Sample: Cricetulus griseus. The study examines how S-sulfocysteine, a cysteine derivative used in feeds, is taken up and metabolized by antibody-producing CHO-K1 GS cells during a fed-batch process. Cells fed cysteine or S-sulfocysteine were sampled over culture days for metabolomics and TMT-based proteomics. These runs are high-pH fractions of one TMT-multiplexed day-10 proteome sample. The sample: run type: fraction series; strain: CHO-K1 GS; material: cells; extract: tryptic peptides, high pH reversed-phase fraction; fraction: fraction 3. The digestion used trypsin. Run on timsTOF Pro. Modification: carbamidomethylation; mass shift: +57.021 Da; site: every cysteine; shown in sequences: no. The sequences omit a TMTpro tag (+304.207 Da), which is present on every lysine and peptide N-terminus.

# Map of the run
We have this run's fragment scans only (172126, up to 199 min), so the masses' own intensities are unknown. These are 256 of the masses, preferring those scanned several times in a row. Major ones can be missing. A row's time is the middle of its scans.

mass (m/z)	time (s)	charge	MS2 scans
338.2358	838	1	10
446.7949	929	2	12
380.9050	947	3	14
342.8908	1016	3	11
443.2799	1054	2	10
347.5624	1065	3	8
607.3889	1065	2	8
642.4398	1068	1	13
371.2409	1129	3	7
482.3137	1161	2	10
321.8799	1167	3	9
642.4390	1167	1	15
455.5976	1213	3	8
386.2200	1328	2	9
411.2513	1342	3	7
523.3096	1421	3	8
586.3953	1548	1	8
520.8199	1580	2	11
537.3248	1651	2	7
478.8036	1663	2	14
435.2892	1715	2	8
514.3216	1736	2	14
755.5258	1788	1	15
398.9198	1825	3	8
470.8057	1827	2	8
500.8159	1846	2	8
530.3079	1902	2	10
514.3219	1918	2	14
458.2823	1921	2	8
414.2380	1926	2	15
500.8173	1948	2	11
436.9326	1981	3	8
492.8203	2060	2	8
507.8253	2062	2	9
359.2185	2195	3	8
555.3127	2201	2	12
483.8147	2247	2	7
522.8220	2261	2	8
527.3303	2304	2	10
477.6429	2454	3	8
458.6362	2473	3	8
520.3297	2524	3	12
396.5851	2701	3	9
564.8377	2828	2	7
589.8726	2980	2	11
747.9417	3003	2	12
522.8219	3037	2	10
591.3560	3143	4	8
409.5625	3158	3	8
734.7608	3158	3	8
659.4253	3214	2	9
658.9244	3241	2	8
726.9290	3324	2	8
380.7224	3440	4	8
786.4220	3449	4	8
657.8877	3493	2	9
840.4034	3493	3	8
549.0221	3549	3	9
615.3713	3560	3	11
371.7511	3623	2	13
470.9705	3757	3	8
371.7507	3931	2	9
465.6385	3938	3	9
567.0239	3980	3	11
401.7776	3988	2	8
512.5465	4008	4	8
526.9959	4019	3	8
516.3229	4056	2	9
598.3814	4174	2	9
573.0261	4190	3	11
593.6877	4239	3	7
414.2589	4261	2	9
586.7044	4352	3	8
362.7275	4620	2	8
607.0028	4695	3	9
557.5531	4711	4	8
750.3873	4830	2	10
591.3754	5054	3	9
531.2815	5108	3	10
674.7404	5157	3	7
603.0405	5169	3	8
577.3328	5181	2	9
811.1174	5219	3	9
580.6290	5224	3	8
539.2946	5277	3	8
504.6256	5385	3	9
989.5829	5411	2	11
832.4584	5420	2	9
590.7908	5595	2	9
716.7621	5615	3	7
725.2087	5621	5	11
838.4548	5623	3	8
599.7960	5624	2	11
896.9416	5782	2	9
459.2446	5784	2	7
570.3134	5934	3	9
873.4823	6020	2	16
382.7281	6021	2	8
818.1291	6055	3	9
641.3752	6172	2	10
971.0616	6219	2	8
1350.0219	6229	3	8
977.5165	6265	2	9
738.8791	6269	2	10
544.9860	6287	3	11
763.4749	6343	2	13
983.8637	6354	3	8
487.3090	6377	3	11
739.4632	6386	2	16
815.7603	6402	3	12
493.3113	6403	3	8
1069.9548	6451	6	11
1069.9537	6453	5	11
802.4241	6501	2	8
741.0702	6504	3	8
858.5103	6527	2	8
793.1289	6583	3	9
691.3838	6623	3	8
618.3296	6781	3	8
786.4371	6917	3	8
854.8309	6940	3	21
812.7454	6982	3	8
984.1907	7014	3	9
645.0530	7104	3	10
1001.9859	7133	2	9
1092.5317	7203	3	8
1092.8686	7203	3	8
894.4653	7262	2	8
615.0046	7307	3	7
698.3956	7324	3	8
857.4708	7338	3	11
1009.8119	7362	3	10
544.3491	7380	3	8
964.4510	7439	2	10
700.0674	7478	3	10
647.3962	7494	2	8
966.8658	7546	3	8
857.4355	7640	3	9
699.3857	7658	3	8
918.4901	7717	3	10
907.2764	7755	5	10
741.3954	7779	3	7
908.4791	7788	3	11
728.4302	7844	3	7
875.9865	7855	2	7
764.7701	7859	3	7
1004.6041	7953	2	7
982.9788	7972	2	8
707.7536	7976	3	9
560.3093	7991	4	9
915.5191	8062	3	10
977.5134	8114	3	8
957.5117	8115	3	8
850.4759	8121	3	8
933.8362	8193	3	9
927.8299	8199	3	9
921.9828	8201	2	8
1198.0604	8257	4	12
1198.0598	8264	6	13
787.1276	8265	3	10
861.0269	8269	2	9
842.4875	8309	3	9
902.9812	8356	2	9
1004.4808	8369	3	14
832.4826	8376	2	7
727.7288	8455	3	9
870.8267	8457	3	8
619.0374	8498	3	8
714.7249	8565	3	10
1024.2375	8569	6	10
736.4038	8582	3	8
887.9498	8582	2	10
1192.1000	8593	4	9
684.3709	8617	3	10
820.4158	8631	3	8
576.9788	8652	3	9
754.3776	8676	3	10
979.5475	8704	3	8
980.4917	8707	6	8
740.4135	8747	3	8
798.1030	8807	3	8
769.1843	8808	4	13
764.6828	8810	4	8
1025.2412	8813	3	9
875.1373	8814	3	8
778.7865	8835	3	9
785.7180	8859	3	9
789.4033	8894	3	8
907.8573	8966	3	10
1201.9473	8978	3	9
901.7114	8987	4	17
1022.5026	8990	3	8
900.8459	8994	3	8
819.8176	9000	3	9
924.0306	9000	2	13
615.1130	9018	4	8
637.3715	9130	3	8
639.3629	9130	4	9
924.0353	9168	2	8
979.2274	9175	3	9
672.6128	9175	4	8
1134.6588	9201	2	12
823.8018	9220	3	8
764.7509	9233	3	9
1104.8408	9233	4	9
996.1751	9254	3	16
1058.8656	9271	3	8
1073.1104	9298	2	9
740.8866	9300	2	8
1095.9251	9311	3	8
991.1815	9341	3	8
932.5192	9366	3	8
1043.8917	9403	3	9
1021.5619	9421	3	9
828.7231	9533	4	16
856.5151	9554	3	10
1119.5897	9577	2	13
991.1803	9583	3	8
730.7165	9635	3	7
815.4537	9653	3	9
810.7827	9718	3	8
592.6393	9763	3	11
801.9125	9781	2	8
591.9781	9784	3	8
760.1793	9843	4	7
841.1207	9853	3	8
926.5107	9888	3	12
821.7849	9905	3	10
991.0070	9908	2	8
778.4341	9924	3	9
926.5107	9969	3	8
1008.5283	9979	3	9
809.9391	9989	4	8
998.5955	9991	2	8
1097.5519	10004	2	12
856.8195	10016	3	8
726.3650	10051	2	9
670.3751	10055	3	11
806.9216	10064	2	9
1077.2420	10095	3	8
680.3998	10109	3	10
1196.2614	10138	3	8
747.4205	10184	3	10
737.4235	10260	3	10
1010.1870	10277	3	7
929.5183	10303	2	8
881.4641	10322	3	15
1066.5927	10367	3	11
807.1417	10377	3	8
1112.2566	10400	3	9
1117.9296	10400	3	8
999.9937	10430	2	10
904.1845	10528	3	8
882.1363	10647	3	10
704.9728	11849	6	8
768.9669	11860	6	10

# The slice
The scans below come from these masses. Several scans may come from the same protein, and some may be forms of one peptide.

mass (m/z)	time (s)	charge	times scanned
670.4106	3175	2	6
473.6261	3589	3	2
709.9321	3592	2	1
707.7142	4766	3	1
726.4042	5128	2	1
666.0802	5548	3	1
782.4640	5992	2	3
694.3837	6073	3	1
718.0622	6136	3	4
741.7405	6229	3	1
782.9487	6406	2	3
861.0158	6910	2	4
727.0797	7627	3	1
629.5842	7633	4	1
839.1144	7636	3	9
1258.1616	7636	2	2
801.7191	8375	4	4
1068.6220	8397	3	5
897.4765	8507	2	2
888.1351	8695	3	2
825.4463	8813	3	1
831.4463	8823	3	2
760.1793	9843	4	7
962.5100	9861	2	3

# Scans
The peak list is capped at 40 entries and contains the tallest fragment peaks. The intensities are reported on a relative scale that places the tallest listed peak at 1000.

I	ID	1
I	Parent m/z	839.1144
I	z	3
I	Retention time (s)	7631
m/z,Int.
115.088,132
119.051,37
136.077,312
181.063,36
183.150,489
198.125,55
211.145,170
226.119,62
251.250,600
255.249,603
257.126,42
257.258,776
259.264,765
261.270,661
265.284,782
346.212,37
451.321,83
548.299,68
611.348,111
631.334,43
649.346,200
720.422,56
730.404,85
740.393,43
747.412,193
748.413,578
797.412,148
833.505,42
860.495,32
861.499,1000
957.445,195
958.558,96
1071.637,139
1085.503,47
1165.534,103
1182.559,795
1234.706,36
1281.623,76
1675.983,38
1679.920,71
Peak labels: 451.321 -> y1 +K, 611.348 -> y2 +C, 740.393 -> y3 +E, 797.412 -> y4 +G, 957.445 -> y5 +C, 1085.503 -> y6 +Q, 1182.559 -> y7 +P, 1281.623 -> y8 +V, 548.299 -> b3 +AGD, 649.346 -> b4 +T, 748.413 -> b5 +V, 861.499 -> b6 +I, 958.558 -> b7 +P, 1071.637 -> b8 +L, 1234.706 -> b9 +Y, 1165.534 -> y7-NH3, 631.334 -> b4-H2O, 730.404 -> b5-H2O, 720.422 -> a5, 833.505 -> a6, 183.150 -> int(IP-CO), 198.125 -> int(PQ-CO), 211.145 -> int(IP), 226.119 -> int(PQ), 136.077 -> imm. Y
Match: AGDTVIPLYVPQCGECK
Match confidence: confident, 99%

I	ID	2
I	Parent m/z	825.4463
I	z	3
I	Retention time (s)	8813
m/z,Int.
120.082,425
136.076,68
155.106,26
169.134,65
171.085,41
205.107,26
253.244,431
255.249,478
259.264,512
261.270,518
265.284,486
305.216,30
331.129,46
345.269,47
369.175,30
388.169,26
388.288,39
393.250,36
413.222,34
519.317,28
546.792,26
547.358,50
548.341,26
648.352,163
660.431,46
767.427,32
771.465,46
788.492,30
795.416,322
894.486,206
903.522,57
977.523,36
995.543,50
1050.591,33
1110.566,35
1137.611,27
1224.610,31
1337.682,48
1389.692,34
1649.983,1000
Peak labels: nothing assigned
Match: unassigned

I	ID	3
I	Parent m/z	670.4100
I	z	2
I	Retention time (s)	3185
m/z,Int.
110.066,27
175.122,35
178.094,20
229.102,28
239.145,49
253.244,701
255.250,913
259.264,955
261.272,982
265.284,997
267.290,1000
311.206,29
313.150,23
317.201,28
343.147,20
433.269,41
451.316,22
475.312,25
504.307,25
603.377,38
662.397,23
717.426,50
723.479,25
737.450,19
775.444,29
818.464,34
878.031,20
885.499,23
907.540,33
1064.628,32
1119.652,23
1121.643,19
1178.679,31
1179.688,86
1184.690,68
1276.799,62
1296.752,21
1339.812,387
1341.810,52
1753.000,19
Peak labels: 451.316 -> y1 +K, 737.450 -> y4 +NTA, 907.540 -> y6 +AV, 433.269 -> b2 +GA, 504.307 -> b3 +A, 603.377 -> b4 +V, 717.426 -> b5 +N, 818.464 -> b6 +T, 1339.812 -> prec
Match: GAAVNTAK
Match confidence: fairly confident, 85%

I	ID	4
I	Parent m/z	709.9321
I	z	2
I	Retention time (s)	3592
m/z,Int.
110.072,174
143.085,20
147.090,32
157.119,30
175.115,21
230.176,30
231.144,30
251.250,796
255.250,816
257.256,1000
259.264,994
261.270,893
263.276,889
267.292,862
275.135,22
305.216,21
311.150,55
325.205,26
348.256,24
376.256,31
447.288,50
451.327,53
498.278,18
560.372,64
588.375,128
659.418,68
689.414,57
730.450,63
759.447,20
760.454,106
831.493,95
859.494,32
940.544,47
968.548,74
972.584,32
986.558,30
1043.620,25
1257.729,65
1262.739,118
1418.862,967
Peak labels: 451.327 -> y1 +K, 588.375 -> y2 +H, 659.418 -> y3 +A, 730.450 -> y4 +A, 859.494 -> y5 +E, 972.584 -> y6 +L, 1043.620 -> y7 +A, 376.256 -> b1 +A, 447.288 -> b2 +A, 560.372 -> b3 +L, 689.414 -> b4 +E, 760.454 -> b5 +A, 831.493 -> b6 +A, 968.548 -> b7 +H, 348.256 -> a1, 1418.862 -> prec, 110.072 -> imm. H, 305.216 -> tag ion
Match: AALEAAHK
Match confidence: fairly confident, 90%

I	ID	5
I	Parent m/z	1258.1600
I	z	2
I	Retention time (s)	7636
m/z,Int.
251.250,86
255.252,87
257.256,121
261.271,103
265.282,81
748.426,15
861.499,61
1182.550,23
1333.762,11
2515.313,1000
The same neutral mass as scan 1, at another charge and at about the same time. Shared peaks include that scan's b5, b6 and y7.
Peak labels: 1182.550 -> y7, 748.426 -> b5, 861.499 -> b6 +I, 1333.762 -> b10, 2515.313 -> prec
Match: AGDTVIPLYVPQCGECK
Match confidence: tentative, 60%

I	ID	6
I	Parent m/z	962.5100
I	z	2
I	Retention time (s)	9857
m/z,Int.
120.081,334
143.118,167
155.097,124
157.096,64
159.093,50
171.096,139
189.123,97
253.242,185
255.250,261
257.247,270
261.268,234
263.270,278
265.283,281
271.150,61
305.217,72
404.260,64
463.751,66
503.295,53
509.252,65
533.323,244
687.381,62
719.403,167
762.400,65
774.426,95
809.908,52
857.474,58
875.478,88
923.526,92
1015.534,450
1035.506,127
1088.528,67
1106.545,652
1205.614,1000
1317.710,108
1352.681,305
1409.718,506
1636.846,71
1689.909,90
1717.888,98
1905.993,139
Peak labels: 189.123 -> y2 +GL, 719.403 -> y8, 533.323 -> b2 +VE, 774.426 -> b5 +PGS, 875.478 -> b6 +T, 1035.506 -> b7 +C, 1106.545 -> b8 +A, 1205.614 -> b9 +V, 1352.681 -> b10 +F, 1409.718 -> b11 +G, 1636.846 -> b14 +LGG, 857.474 -> b6-H2O, 1088.528 -> b8-H2O, 1717.888 -> b15-H2O, 157.096 -> int(GV), 120.081 -> imm. F
Match: VEPGSTCAVFGLGGVGL
Match confidence: confident, 99%

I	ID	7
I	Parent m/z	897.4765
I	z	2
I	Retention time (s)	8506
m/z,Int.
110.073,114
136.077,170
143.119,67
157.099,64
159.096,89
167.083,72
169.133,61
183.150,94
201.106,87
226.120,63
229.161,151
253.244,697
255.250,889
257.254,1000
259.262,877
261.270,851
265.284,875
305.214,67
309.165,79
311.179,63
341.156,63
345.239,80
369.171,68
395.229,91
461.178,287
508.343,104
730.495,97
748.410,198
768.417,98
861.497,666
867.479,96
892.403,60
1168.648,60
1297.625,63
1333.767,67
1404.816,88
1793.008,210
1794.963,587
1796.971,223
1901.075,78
Peak labels: 461.178 -> y4, 748.410 -> b5, 861.497 -> b6 +I, 1333.767 -> b10, 136.077 -> imm. Y, 305.214 -> tag ion
Match: AGDTVIPLYVPQCG
Match confidence: tentative, 40%

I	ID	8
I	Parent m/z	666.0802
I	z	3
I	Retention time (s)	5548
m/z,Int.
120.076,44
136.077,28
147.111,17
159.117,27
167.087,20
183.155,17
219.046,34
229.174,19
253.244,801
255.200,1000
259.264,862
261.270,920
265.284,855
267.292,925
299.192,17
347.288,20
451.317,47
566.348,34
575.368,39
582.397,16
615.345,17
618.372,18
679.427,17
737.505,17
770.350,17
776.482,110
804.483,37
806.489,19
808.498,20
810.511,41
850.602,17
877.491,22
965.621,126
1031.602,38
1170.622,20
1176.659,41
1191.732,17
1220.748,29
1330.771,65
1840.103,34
Peak labels: 451.317 -> y1 +K, 566.348 -> y2 +D, 679.427 -> y3 +L, 776.482 -> y4 +P, 1031.602 -> y7 +PSA, 737.505 -> b1 +K, 850.602 -> b2 +I, 965.621 -> b3 +D, 575.368 -> b5++ +PS, 1220.748 -> b6 +A
Match: KIDPSAPLDK
Match confidence: fairly confident, 90%

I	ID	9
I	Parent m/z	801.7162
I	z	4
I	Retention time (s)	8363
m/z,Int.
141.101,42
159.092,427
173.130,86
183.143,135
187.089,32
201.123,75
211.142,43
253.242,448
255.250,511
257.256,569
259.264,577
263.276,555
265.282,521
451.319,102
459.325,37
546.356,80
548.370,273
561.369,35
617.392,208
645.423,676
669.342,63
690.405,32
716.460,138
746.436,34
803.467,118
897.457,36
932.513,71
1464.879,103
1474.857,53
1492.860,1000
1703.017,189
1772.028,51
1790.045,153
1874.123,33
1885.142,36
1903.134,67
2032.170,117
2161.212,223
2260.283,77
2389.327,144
Peak labels: 451.319 -> y1 +K, 548.370 -> y2 +P, 645.423 -> y3 +P, 716.460 -> y4 +A, 546.356 -> b3 +AAV, 617.392 -> b4 +A, 803.467 -> b5 +W, 932.513 -> b6 +E, 1492.860 -> b9 +AGK, 1703.017 -> b11 +PL, 1790.045 -> b12 +S, 1903.134 -> b13 +I, 2032.170 -> b14 +E, 2161.212 -> b15 +E, 2260.283 -> b16 +V, 2389.327 -> b17 +E, 1474.857 -> b9-H2O, 1772.028 -> b12-H2O, 1464.879 -> a9, 173.130 -> int(LS-CO), 201.123 -> int(LS), 211.142 -> int(PL), 561.369 -> int(AGK), 669.342 -> int(PLSIEE), 690.405 -> int(EAGK), 159.092 -> imm. W
Match: AAVAWEAGKPLSIEEVEVAPPK
Match confidence: confident, 99%

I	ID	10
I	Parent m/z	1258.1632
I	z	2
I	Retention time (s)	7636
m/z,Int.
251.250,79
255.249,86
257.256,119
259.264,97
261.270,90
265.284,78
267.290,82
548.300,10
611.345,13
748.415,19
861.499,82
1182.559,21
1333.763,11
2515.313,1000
The same neutral mass as scan 1, at another charge and at about the same time. The peaks in common include that scan's b3, b5, b6, y2 and y7.
Peak labels: 611.345 -> y2 +CK, 1182.559 -> y7, 548.300 -> b3 +AGD, 748.415 -> b5 +TV, 861.499 -> b6 +I, 1333.763 -> b10, 2515.313 -> prec
Match: AGDTVIPLYVPQCGECK
Match confidence: fairly confident, 90%

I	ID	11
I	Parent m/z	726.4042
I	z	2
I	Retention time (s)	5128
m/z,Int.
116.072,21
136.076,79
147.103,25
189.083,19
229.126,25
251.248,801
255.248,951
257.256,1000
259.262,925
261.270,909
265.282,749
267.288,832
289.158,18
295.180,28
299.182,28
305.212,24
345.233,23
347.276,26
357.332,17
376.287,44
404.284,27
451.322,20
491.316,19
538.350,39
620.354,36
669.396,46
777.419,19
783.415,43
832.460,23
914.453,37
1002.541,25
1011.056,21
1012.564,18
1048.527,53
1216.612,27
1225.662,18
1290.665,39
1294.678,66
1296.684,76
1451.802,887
Peak labels: 451.322 -> y1 +K, 538.350 -> y2 +S, 669.396 -> y3 +M, 832.460 -> y4 +Y, 1048.527 -> y6 +SE, 404.284 -> b1 +V, 491.316 -> b2 +S, 620.354 -> b3 +E, 783.415 -> b4 +Y, 914.453 -> b5 +M, 376.287 -> a1, 1451.802 -> prec, 136.076 -> imm. Y, 305.212 -> tag ion
Match: VSEYMSK
Match confidence: fairly confident, 85%

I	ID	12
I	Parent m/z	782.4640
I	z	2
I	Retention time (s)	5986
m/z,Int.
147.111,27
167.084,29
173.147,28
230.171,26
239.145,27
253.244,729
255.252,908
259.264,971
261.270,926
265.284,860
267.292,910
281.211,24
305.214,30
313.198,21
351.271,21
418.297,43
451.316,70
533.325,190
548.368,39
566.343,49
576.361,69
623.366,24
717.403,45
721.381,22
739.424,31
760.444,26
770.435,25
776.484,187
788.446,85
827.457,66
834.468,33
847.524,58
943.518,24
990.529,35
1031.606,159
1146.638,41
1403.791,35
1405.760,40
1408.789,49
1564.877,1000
Compared with scan 8, the neutral mass is about 432.31 Da lighter. Recurring here: that scan's y1, y2, y4 and y7. Moved by the same mass: scan 8's b2 to 418.297 (b1 here), b3 to 533.325 (b2 here), b6 to 788.446 (b5 here).
Peak labels: 451.316 -> y1 +K, 566.343 -> y2 +D, 776.484 -> y4 +PL, 847.524 -> y5 +A, 1031.606 -> y7 +PS, 1146.638 -> y8 +D, 418.297 -> b1 +I, 533.325 -> b2 +D, 717.403 -> b4 +PS, 788.446 -> b5 +A, 770.435 -> b5-H2O, 305.214 -> tag ion
Match: IDPSAPLDK
Match confidence: fairly confident, 90%

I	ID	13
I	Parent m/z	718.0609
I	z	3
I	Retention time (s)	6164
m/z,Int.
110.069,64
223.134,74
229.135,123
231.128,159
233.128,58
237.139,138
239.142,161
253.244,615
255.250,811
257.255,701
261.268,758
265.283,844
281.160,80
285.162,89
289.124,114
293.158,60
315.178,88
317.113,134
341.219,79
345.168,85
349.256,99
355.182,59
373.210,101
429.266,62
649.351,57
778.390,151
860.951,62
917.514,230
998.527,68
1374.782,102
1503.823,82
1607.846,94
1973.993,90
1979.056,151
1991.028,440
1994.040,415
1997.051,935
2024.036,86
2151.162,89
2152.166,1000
Peak labels: 917.514 -> y8, 1374.782 -> y12, 1503.823 -> y13 +E, 649.351 -> b4, 778.390 -> b5 +E, 1607.846 -> b12, 860.951 -> b13++ +L, 315.178 -> y3-H2O, 2152.166 -> prec
Match: ASGEEISTRPFQLVTGR
Match confidence: leaning, 70%

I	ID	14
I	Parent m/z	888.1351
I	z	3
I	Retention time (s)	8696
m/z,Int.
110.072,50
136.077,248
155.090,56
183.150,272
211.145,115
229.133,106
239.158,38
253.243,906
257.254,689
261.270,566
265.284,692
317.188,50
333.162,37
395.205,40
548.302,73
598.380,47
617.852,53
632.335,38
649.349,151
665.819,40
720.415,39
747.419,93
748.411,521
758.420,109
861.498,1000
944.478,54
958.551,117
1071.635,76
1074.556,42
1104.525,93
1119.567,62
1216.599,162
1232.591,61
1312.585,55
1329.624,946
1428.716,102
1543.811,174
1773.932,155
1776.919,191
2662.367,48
Against scan 1, this peptide measures about 147.06 Da heavier. Recurring here: scan 1's b3, b4, b5, b6, b7 and b8. Moved by the same mass: that scan's y1 to 598.380 (y2 here), y2 to 758.420 (y3 here), y4 to 944.478 (y5 here), y5 to 1104.525 (y6 here), y6 to 1232.591 (y7 here).
Peak labels: 598.380 -> y2 +KF, 758.420 -> y3 +C, 944.478 -> y5 +GE, 1104.525 -> y6 +C, 1232.591 -> y7 +Q, 1329.624 -> y8 +P, 1428.716 -> y9 +V, 548.302 -> b3 +AGD, 649.349 -> b4 +T, 748.411 -> b5 +V, 861.498 -> b6 +I, 958.551 -> b7 +P, 1071.635 -> b8 +L, 1312.585 -> y8-NH3, 183.150 -> int(IP-CO), 211.145 -> int(IP), 136.077 -> imm. Y
Match: AGDTVIPLYVPQCGECKF
Match confidence: confident, 99%

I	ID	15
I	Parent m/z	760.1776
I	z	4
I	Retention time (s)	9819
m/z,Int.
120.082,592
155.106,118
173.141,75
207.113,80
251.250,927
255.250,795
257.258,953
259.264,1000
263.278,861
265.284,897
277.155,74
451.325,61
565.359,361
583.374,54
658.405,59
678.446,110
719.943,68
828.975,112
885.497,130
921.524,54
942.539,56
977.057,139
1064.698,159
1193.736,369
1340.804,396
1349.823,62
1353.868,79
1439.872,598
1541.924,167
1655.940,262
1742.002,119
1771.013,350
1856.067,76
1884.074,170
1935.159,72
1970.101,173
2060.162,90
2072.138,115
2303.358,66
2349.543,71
Peak labels: 451.325 -> y1 +K, 565.359 -> y2 +N, 678.446 -> y3 +I, 921.524 -> y5 +DQ, 1064.698 -> b4, 1193.736 -> b5 +E, 1340.804 -> b6 +F, 1439.872 -> b7 +V, 1655.940 -> b9 +TD, 885.497 -> b10++ +N, 1970.101 -> b12 +LS, 120.082 -> imm. F
Match: IKVDEFVTDNLSFDQINK
Match confidence: confident, 99%

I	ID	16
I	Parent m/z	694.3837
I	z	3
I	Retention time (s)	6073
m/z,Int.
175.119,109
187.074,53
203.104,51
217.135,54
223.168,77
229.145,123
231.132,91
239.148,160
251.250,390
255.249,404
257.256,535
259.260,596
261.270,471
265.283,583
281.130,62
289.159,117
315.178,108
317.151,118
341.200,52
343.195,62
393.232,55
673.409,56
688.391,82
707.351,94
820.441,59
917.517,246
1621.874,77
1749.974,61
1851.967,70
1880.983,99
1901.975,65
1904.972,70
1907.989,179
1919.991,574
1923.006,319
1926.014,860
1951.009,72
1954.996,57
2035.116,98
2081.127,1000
Peak labels: 175.119 -> y1 +R, 673.409 -> y6, 917.517 -> y8 +PF, 707.351 -> b4, 820.441 -> b5 +I, 315.178 -> y3-H2O, 688.391 -> prec-H2O+++, 2081.127 -> prec
Match: SGEEISTRPFQLVTGR
Match confidence: leaning, 75%

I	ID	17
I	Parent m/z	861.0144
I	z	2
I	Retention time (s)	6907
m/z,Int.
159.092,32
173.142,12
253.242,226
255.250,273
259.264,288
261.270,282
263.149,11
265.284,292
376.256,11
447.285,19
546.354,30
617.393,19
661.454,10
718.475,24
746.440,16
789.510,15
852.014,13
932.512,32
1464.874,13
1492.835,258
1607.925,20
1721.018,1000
Compared with scan 9, the neutral mass is about 1482.82 Da lighter. Recurring here: scan 9's b3, b4 and b6.
Peak labels: 661.454 -> y3 +KPL, 718.475 -> y4 +G, 789.510 -> y5 +A, 447.285 -> b2 +AA, 546.354 -> b3 +V, 617.393 -> b4 +A, 932.512 -> b6 +WE, 852.014 -> prec-H2O++, 1721.018 -> prec, 159.092 -> imm. W
Match: AAVAWEAGKPL
Match confidence: fairly confident, 90%

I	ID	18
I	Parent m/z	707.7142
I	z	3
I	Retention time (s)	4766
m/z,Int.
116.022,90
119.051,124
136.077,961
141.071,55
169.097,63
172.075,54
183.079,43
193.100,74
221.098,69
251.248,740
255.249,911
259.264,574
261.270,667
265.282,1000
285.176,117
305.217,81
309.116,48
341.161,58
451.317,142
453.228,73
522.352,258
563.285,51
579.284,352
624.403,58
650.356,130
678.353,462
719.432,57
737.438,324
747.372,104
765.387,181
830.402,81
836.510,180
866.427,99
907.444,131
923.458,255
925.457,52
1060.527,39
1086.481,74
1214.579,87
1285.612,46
Compared with scan 3, the neutral mass is about 781.32 Da heavier. Recurring here: that scan's y1 and y4. Shifted by that mass: scan 3's b2 to 1214.579 (b10 here), b3 to 1285.612 (b11 here).
Peak labels: 451.317 -> y1 +K, 522.352 -> y2 +A, 737.438 -> y4 +NT, 836.510 -> y5 +V, 579.284 -> b3 +GCG, 678.353 -> b4 +V, 765.387 -> b5 +S, 866.427 -> b6 +T, 923.458 -> b7 +G, 1214.579 -> b10 +YGA, 1285.612 -> b11 +A, 719.432 -> y4-H2O, 747.372 -> b5-H2O, 650.356 -> a4, 136.077 -> imm. Y
Match: GCGVSTGYGAAVNTAK
Match confidence: confident, 99%

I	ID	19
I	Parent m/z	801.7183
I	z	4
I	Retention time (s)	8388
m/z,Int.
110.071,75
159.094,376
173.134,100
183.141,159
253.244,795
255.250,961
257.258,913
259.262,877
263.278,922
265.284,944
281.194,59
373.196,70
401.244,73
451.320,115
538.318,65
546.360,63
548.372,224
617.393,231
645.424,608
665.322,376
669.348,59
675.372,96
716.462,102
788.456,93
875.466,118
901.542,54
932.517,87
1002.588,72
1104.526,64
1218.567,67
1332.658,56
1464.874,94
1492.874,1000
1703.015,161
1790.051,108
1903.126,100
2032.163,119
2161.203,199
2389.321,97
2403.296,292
The same precursor as scan 9 and at about the same time. The peaks in common include scan 9's b13, b14, b15, b17, y1, y2, y3 and y4.
Peak labels: 451.320 -> y1 +K, 548.372 -> y2 +P, 645.424 -> y3 +P, 716.462 -> y4 +A, 546.360 -> b3 +AAV, 617.393 -> b4 +A, 932.517 -> b6 +WE, 1492.874 -> b9 +AGK, 1703.015 -> b11 +PL, 1790.051 -> b12 +S, 1903.126 -> b13 +I, 2032.163 -> b14 +E, 2161.203 -> b15 +E, 2389.321 -> b17 +VE, 1464.874 -> a9, 669.348 -> int(PLSIEE), 159.094 -> imm. W
Match: AAVAWEAGKPLSIEEVEVAPPK
Match confidence: confident, 99%

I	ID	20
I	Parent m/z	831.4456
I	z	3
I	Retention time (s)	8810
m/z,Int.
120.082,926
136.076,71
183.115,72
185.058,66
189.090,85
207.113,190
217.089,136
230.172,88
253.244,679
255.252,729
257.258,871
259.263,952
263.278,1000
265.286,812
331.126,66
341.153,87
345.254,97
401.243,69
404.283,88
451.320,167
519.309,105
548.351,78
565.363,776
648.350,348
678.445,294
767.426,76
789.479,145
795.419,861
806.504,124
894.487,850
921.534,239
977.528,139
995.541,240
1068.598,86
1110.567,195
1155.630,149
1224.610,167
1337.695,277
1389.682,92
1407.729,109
Relative to scan 15, the neutral mass is about 545.37 Da lighter. The peaks in common include scan 15's y1, y2, y3 and y5. Shifted by that mass: scan 15's b6 to 795.419 (b4 here), b7 to 894.487 (b5 here), b9 to 1110.567 (b7 here).
Peak labels: 451.320 -> y1 +K, 565.363 -> y2 +N, 678.445 -> y3 +I, 806.504 -> y4 +Q, 921.534 -> y5 +D, 1068.598 -> y6 +F, 1155.630 -> y7 +S, 404.283 -> b1 +V, 519.309 -> b2 +D, 648.350 -> b3 +E, 795.419 -> b4 +F, 894.487 -> b5 +V, 995.541 -> b6 +T, 1110.567 -> b7 +D, 1224.610 -> b8 +N, 1337.695 -> b9 +L, 789.479 -> y4-NH3, 977.528 -> b6-H2O, 767.426 -> a4, 331.126 -> int(TDN), 120.082 -> imm. F
Match: VDEFVTDNLSFDQINK
Match confidence: confident, 99%

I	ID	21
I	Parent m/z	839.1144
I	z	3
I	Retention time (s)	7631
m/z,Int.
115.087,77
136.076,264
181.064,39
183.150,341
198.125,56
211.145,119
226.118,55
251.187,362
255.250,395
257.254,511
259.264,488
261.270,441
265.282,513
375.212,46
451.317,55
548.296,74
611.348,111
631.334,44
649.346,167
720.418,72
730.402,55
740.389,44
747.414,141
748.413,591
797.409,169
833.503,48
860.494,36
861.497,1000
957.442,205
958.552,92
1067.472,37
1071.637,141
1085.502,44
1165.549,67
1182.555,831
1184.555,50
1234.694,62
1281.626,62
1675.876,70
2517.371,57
The same precursor as scan 1 and at about the same time. Recurring here: that scan's y1, y2, y3, y4, y5, y6, y7 and y8.
Peak labels: 451.317 -> y1 +K, 611.348 -> y2 +C, 740.389 -> y3 +E, 797.409 -> y4 +G, 957.442 -> y5 +C, 1085.502 -> y6 +Q, 1182.555 -> y7 +P, 1281.626 -> y8 +V, 548.296 -> b3 +AGD, 649.346 -> b4 +T, 748.413 -> b5 +V, 861.497 -> b6 +I, 958.552 -> b7 +P, 1071.637 -> b8 +L, 1234.694 -> b9 +Y, 631.334 -> b4-H2O, 730.402 -> b5-H2O, 720.418 -> a5, 833.503 -> a6, 183.150 -> int(IP-CO), 198.125 -> int(PQ-CO), 211.145 -> int(IP), 226.118 -> int(PQ), 136.076 -> imm. Y
Match: AGDTVIPLYVPQCGECK
Match confidence: confident, 99%

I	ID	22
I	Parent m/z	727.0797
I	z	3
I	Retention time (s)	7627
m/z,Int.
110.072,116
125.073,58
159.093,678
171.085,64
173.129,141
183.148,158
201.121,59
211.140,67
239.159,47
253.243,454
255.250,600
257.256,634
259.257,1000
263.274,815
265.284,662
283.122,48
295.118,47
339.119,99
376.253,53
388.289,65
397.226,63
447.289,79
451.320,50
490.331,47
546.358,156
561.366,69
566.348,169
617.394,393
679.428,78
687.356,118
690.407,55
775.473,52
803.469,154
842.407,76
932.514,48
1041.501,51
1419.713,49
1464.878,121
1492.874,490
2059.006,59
Against scan 17, the neutral mass is about 458.20 Da heavier. The peaks in common include scan 17's b2, b3, b4 and b6.
Peak labels: 687.356 -> y6, 376.253 -> b1 +A, 447.289 -> b2 +A, 546.358 -> b3 +V, 617.394 -> b4 +A, 803.469 -> b5 +W, 932.514 -> b6 +E, 1492.874 -> b9 +AGK, 775.473 -> a5, 1464.878 -> a9, 561.366 -> int(AGK), 690.407 -> int(EAGK), 159.093 -> imm. W
Match: AAVAWEAGKPLSIEE
Match confidence: confident, 99%

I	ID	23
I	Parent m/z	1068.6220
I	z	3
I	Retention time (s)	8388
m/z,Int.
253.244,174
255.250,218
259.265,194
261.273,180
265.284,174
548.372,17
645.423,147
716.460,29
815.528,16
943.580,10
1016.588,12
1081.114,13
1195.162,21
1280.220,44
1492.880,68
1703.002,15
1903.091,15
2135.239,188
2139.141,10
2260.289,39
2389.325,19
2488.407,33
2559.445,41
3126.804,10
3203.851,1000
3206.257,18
The same neutral mass as scan 19, in a different charge state and at about the same time. Recurring here: scan 19's b9, b11, b17, y2, y3 and y4.
Peak labels: 548.372 -> y2 +PK, 645.423 -> y3 +P, 716.460 -> y4 +A, 815.528 -> y5 +V, 1492.880 -> b9, 1703.002 -> b11 +PL, 1016.588 -> b14++ +SIE, 1081.114 -> b15++ +E, 2260.289 -> b16 +V, 2389.325 -> b17 +E, 1195.162 -> b17++, 2488.407 -> b18 +V, 2559.445 -> b19 +A, 1280.220 -> b19++, 3203.851 -> prec
Match: AAVAWEAGKPLSIEEVEVAPPK
Match confidence: fairly confident, 90%

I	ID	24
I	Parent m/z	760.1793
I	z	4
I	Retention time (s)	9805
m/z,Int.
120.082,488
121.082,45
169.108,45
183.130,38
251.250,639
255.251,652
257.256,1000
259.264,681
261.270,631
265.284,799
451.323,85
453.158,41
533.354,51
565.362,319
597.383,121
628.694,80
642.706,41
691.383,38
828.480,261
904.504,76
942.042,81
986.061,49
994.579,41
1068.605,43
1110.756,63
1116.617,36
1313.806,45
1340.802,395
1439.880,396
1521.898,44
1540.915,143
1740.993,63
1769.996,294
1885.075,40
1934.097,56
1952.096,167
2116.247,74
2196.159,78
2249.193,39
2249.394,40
Same precursor as scan 15 and at about the same time. Shared peaks include that scan's b6, b7, y1 and y2.
Peak labels: 451.323 -> y1 +K, 565.362 -> y2 +N, 1068.605 -> y6, 597.383 -> b5++, 1340.802 -> b6 +F, 1439.880 -> b7 +V, 1540.915 -> b8 +T, 828.480 -> b9++ +D, 1769.996 -> b10 +N, 942.042 -> b11++ +L, 1116.617 -> b14++ +SFD, 904.504 -> y5-NH3, 1952.096 -> b12-H2O, 120.082 -> imm. F
Match: IKVDEFVTDNLSFDQINK
Match confidence: confident, 99%

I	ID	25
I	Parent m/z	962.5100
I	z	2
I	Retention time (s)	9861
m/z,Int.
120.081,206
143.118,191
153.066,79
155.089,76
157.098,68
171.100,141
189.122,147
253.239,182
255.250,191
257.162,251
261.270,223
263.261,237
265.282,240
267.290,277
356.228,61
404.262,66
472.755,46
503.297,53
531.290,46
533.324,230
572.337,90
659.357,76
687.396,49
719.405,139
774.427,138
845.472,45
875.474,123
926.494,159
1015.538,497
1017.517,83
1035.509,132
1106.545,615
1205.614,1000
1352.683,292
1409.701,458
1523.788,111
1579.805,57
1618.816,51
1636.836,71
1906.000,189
The same precursor as scan 6 and at about the same time. The peaks in common include that scan's b7, b8, b9, b10, b11, b14, y2 and y8.
Peak labels: 189.122 -> y2 +GL, 572.337 -> y7, 719.405 -> y8 +F, 533.324 -> b2 +VE, 687.396 -> b4 +PG, 774.427 -> b5 +S, 875.474 -> b6 +T, 1035.509 -> b7 +C, 1106.545 -> b8 +A, 1205.614 -> b9 +V, 1352.683 -> b10 +F, 1409.701 -> b11 +G, 1579.805 -> b13 +LG, 1636.836 -> b14 +G, 1618.816 -> b14-H2O, 157.098 -> int(GV), 120.081 -> imm. F
Match: VEPGSTCAVFGLGGVGL
Match confidence: confident, 99%

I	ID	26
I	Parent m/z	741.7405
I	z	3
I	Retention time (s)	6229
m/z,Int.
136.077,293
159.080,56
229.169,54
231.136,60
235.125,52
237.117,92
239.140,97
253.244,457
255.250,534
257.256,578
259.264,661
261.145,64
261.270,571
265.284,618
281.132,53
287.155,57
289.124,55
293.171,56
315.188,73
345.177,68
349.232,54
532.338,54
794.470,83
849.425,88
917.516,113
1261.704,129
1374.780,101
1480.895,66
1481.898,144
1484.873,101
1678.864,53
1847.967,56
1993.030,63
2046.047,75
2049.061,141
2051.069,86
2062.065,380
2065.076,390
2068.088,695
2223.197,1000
Peak labels: 917.516 -> y8, 1261.704 -> y11 +STR, 1374.780 -> y12 +I, 1847.967 -> y17, 849.425 -> b6, 1678.864 -> b13, 2223.197 -> prec
Match: AASGEEISTRPFQLVTGR
Match confidence: leaning, 70%

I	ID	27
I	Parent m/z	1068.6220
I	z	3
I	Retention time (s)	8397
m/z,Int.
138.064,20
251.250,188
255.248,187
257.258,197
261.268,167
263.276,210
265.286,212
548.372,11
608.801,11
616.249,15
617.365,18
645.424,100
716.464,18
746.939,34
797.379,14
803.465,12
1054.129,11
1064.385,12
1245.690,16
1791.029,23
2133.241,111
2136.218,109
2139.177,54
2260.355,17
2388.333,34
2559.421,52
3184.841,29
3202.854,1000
The same precursor as scan 23 and at about the same time. The peaks in common include that scan's b19, y2, y3 and y4.
Peak labels: 548.372 -> y2 +PK, 645.424 -> y3 +P, 716.464 -> y4 +A, 803.465 -> b5, 746.939 -> b9++, 2559.421 -> b19
Match: AAVAWEAGKPLSIEEVEVAPPK
Match confidence: tentative, 60%

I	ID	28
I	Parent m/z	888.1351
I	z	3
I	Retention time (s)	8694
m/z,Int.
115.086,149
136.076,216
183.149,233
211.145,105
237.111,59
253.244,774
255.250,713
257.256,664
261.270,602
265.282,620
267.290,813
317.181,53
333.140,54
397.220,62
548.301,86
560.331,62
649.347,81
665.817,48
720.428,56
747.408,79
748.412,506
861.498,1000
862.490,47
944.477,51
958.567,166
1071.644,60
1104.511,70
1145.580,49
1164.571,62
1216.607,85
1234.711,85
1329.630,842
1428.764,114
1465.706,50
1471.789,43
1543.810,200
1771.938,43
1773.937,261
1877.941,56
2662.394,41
The same precursor as scan 14 and at about the same time. Recurring here: scan 14's b4, b5, b6, b7, b8, y5, y6 and y8.
Peak labels: 944.477 -> y5, 1104.511 -> y6 +C, 1329.630 -> y8 +PQ, 548.301 -> b3 +AGD, 649.347 -> b4 +T, 748.412 -> b5 +V, 861.498 -> b6 +I, 958.567 -> b7 +P, 1071.644 -> b8 +L, 1234.711 -> b9 +Y, 2662.394 -> prec, 136.076 -> imm. Y
Match: AGDTVIPLYVPQCGECKF
Match confidence: confident, 99%

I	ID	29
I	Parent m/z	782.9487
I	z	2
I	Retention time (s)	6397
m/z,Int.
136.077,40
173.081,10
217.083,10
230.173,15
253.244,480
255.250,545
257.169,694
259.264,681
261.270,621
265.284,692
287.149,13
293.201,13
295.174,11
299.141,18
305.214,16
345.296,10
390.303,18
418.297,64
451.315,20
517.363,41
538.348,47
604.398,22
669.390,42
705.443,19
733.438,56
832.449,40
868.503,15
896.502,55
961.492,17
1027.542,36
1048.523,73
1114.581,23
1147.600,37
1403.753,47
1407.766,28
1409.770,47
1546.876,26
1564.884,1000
Compared with scan 11, this peptide measures about 113.09 Da heavier. Recurring here: scan 11's y1, y2, y3, y4 and y6. Moved by the same mass: that scan's b1 to 517.363 (b2 here), b2 to 604.398 (b3 here), b3 to 733.438 (b4 here), b4 to 896.502 (b5 here), b5 to 1027.542 (b6 here).
Peak labels: 451.315 -> y1 +K, 538.348 -> y2 +S, 669.390 -> y3 +M, 832.449 -> y4 +Y, 961.492 -> y5 +E, 1048.523 -> y6 +S, 1147.600 -> y7 +V, 418.297 -> b1 +L, 517.363 -> b2 +V, 604.398 -> b3 +S, 733.438 -> b4 +E, 896.502 -> b5 +Y, 1027.542 -> b6 +M, 1114.581 -> b7 +S, 390.303 -> a1, 705.443 -> a4, 868.503 -> a5, 1564.884 -> prec, 136.077 -> imm. Y, 305.214 -> tag ion
Match: LVSEYMSK
Match confidence: fairly confident, 90%

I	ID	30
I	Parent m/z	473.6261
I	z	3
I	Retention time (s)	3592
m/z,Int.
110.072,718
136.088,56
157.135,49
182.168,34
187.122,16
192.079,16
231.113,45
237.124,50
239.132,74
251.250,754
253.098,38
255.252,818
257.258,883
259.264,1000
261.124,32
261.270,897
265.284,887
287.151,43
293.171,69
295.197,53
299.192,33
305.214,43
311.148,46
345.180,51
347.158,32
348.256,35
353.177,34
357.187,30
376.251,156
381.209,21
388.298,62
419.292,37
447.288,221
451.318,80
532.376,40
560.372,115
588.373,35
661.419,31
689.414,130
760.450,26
The same neutral mass as scan 4, at another charge and at about the same time. The peaks in common include scan 4's b1, b2, b3, b4, b5, y1 and y2.
Peak labels: 451.318 -> y1 +K, 588.373 -> y2 +H, 376.251 -> b1 +A, 447.288 -> b2 +A, 560.372 -> b3 +L, 689.414 -> b4 +E, 760.450 -> b5 +A, 348.256 -> a1, 419.292 -> a2, 532.376 -> a3, 661.419 -> a4, 110.072 -> imm. H, 305.214 -> tag ion
Match: AALEAAHK
Match confidence: confident, 99%

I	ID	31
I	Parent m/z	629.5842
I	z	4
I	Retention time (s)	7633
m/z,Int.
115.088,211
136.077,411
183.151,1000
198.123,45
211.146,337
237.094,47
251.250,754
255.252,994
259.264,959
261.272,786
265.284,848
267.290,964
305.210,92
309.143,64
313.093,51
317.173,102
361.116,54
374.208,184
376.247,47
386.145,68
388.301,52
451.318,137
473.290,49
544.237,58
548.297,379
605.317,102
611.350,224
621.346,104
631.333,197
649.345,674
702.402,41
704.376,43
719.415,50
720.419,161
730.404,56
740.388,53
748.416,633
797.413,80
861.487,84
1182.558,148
Same neutral mass as scan 10, in a different charge state and at about the same time. The peaks in common include scan 10's b3, b5, b6, y2 and y7.
Peak labels: 451.318 -> y1 +K, 611.350 -> y2 +C, 740.388 -> y3 +E, 797.413 -> y4 +G, 1182.558 -> y7 +PQC, 376.247 -> b1 +A, 548.297 -> b3 +GD, 649.345 -> b4 +T, 748.416 -> b5 +V, 861.487 -> b6 +I, 631.333 -> b4-H2O, 730.404 -> b5-H2O, 621.346 -> a4, 720.419 -> a5, 374.208 -> int(PLY), 386.145 -> int(PQC), 136.077 -> imm. Y
Match: AGDTVIPLYVPQCGECK
Match confidence: confident, 99%

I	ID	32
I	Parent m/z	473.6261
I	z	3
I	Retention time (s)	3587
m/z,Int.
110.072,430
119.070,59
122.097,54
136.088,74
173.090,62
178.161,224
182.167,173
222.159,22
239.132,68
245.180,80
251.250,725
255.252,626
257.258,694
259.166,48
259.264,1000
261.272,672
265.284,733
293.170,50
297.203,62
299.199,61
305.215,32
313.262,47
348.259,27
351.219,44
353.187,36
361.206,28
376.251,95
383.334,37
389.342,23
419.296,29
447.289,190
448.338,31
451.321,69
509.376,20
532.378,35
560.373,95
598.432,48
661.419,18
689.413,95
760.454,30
The same precursor as scan 30 and at about the same time. Shared peaks include that scan's b1, b2, b3, b4, b5 and y1.
Peak labels: 451.321 -> y1 +K, 376.251 -> b1 +A, 447.289 -> b2 +A, 560.373 -> b3 +L, 689.413 -> b4 +E, 760.454 -> b5 +A, 348.259 -> a1, 419.296 -> a2, 532.378 -> a3, 661.419 -> a4, 110.072 -> imm. H, 305.215 -> tag ion
Match: AALEAAHK
Match confidence: confident, 99%

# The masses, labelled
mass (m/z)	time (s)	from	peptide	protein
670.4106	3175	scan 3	GAAVNTAK	Adh5
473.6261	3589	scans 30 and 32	AALEAAHK	Adh5
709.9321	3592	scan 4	AALEAAHK	Adh5
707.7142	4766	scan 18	GCGVSTGYGAAVNTAK	Adh5
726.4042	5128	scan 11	VSEYMSK	Adh5
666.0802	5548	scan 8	KIDPSAPLDK	Adh5
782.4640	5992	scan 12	IDPSAPLDK	Adh5
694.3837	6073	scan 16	SGEEISTRPFQLVTGR (uncertain)	Adh5, if the peptide is right
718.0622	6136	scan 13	ASGEEISTRPFQLVTGR (uncertain)	Adh5, if the peptide is right
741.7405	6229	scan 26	AASGEEISTRPFQLVTGR (uncertain)	Adh5, if the peptide is right
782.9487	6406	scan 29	LVSEYMSK	Adh5
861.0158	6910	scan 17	AAVAWEAGKPL	Adh5
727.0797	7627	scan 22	AAVAWEAGKPLSIEE	Adh5
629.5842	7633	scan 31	AGDTVIPLYVPQCGECK	Adh5
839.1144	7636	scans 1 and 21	AGDTVIPLYVPQCGECK	Adh5
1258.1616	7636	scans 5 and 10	AGDTVIPLYVPQCGECK	Adh5
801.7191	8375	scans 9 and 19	AAVAWEAGKPLSIEEVEVAPPK	Adh5
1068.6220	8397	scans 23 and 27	AAVAWEAGKPLSIEEVEVAPPK	Adh5
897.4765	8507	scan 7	AGDTVIPLYVPQCG (only a guess)	Adh5, if the peptide is right
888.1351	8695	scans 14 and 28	AGDTVIPLYVPQCGECKF	Adh5
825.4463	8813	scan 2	unassigned	-
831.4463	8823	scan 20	VDEFVTDNLSFDQINK	Adh5
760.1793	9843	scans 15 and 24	IKVDEFVTDNLSFDQINK	Adh5
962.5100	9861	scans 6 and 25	VEPGSTCAVFGLGGVGL	Adh5

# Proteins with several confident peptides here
- Scans 1, 3, 4, 6, 8, 9, 10, 11, 12, 14, 15, 17, 18, 19, 20, 21, 22, 23, 24, 25, 28, 29, 30, 31 and 32: 15 peptides of S-(hydroxymethyl)glutathione dehydrogenase (Adh5, A0A061ILB4). These scans cover residues 10-31, 85-102, 159-168, 173-205, 277-284, 331-338 and 340-357 of its 374 residues. Scans 5, 7, 13, 16, 26 and 27 may belong here too.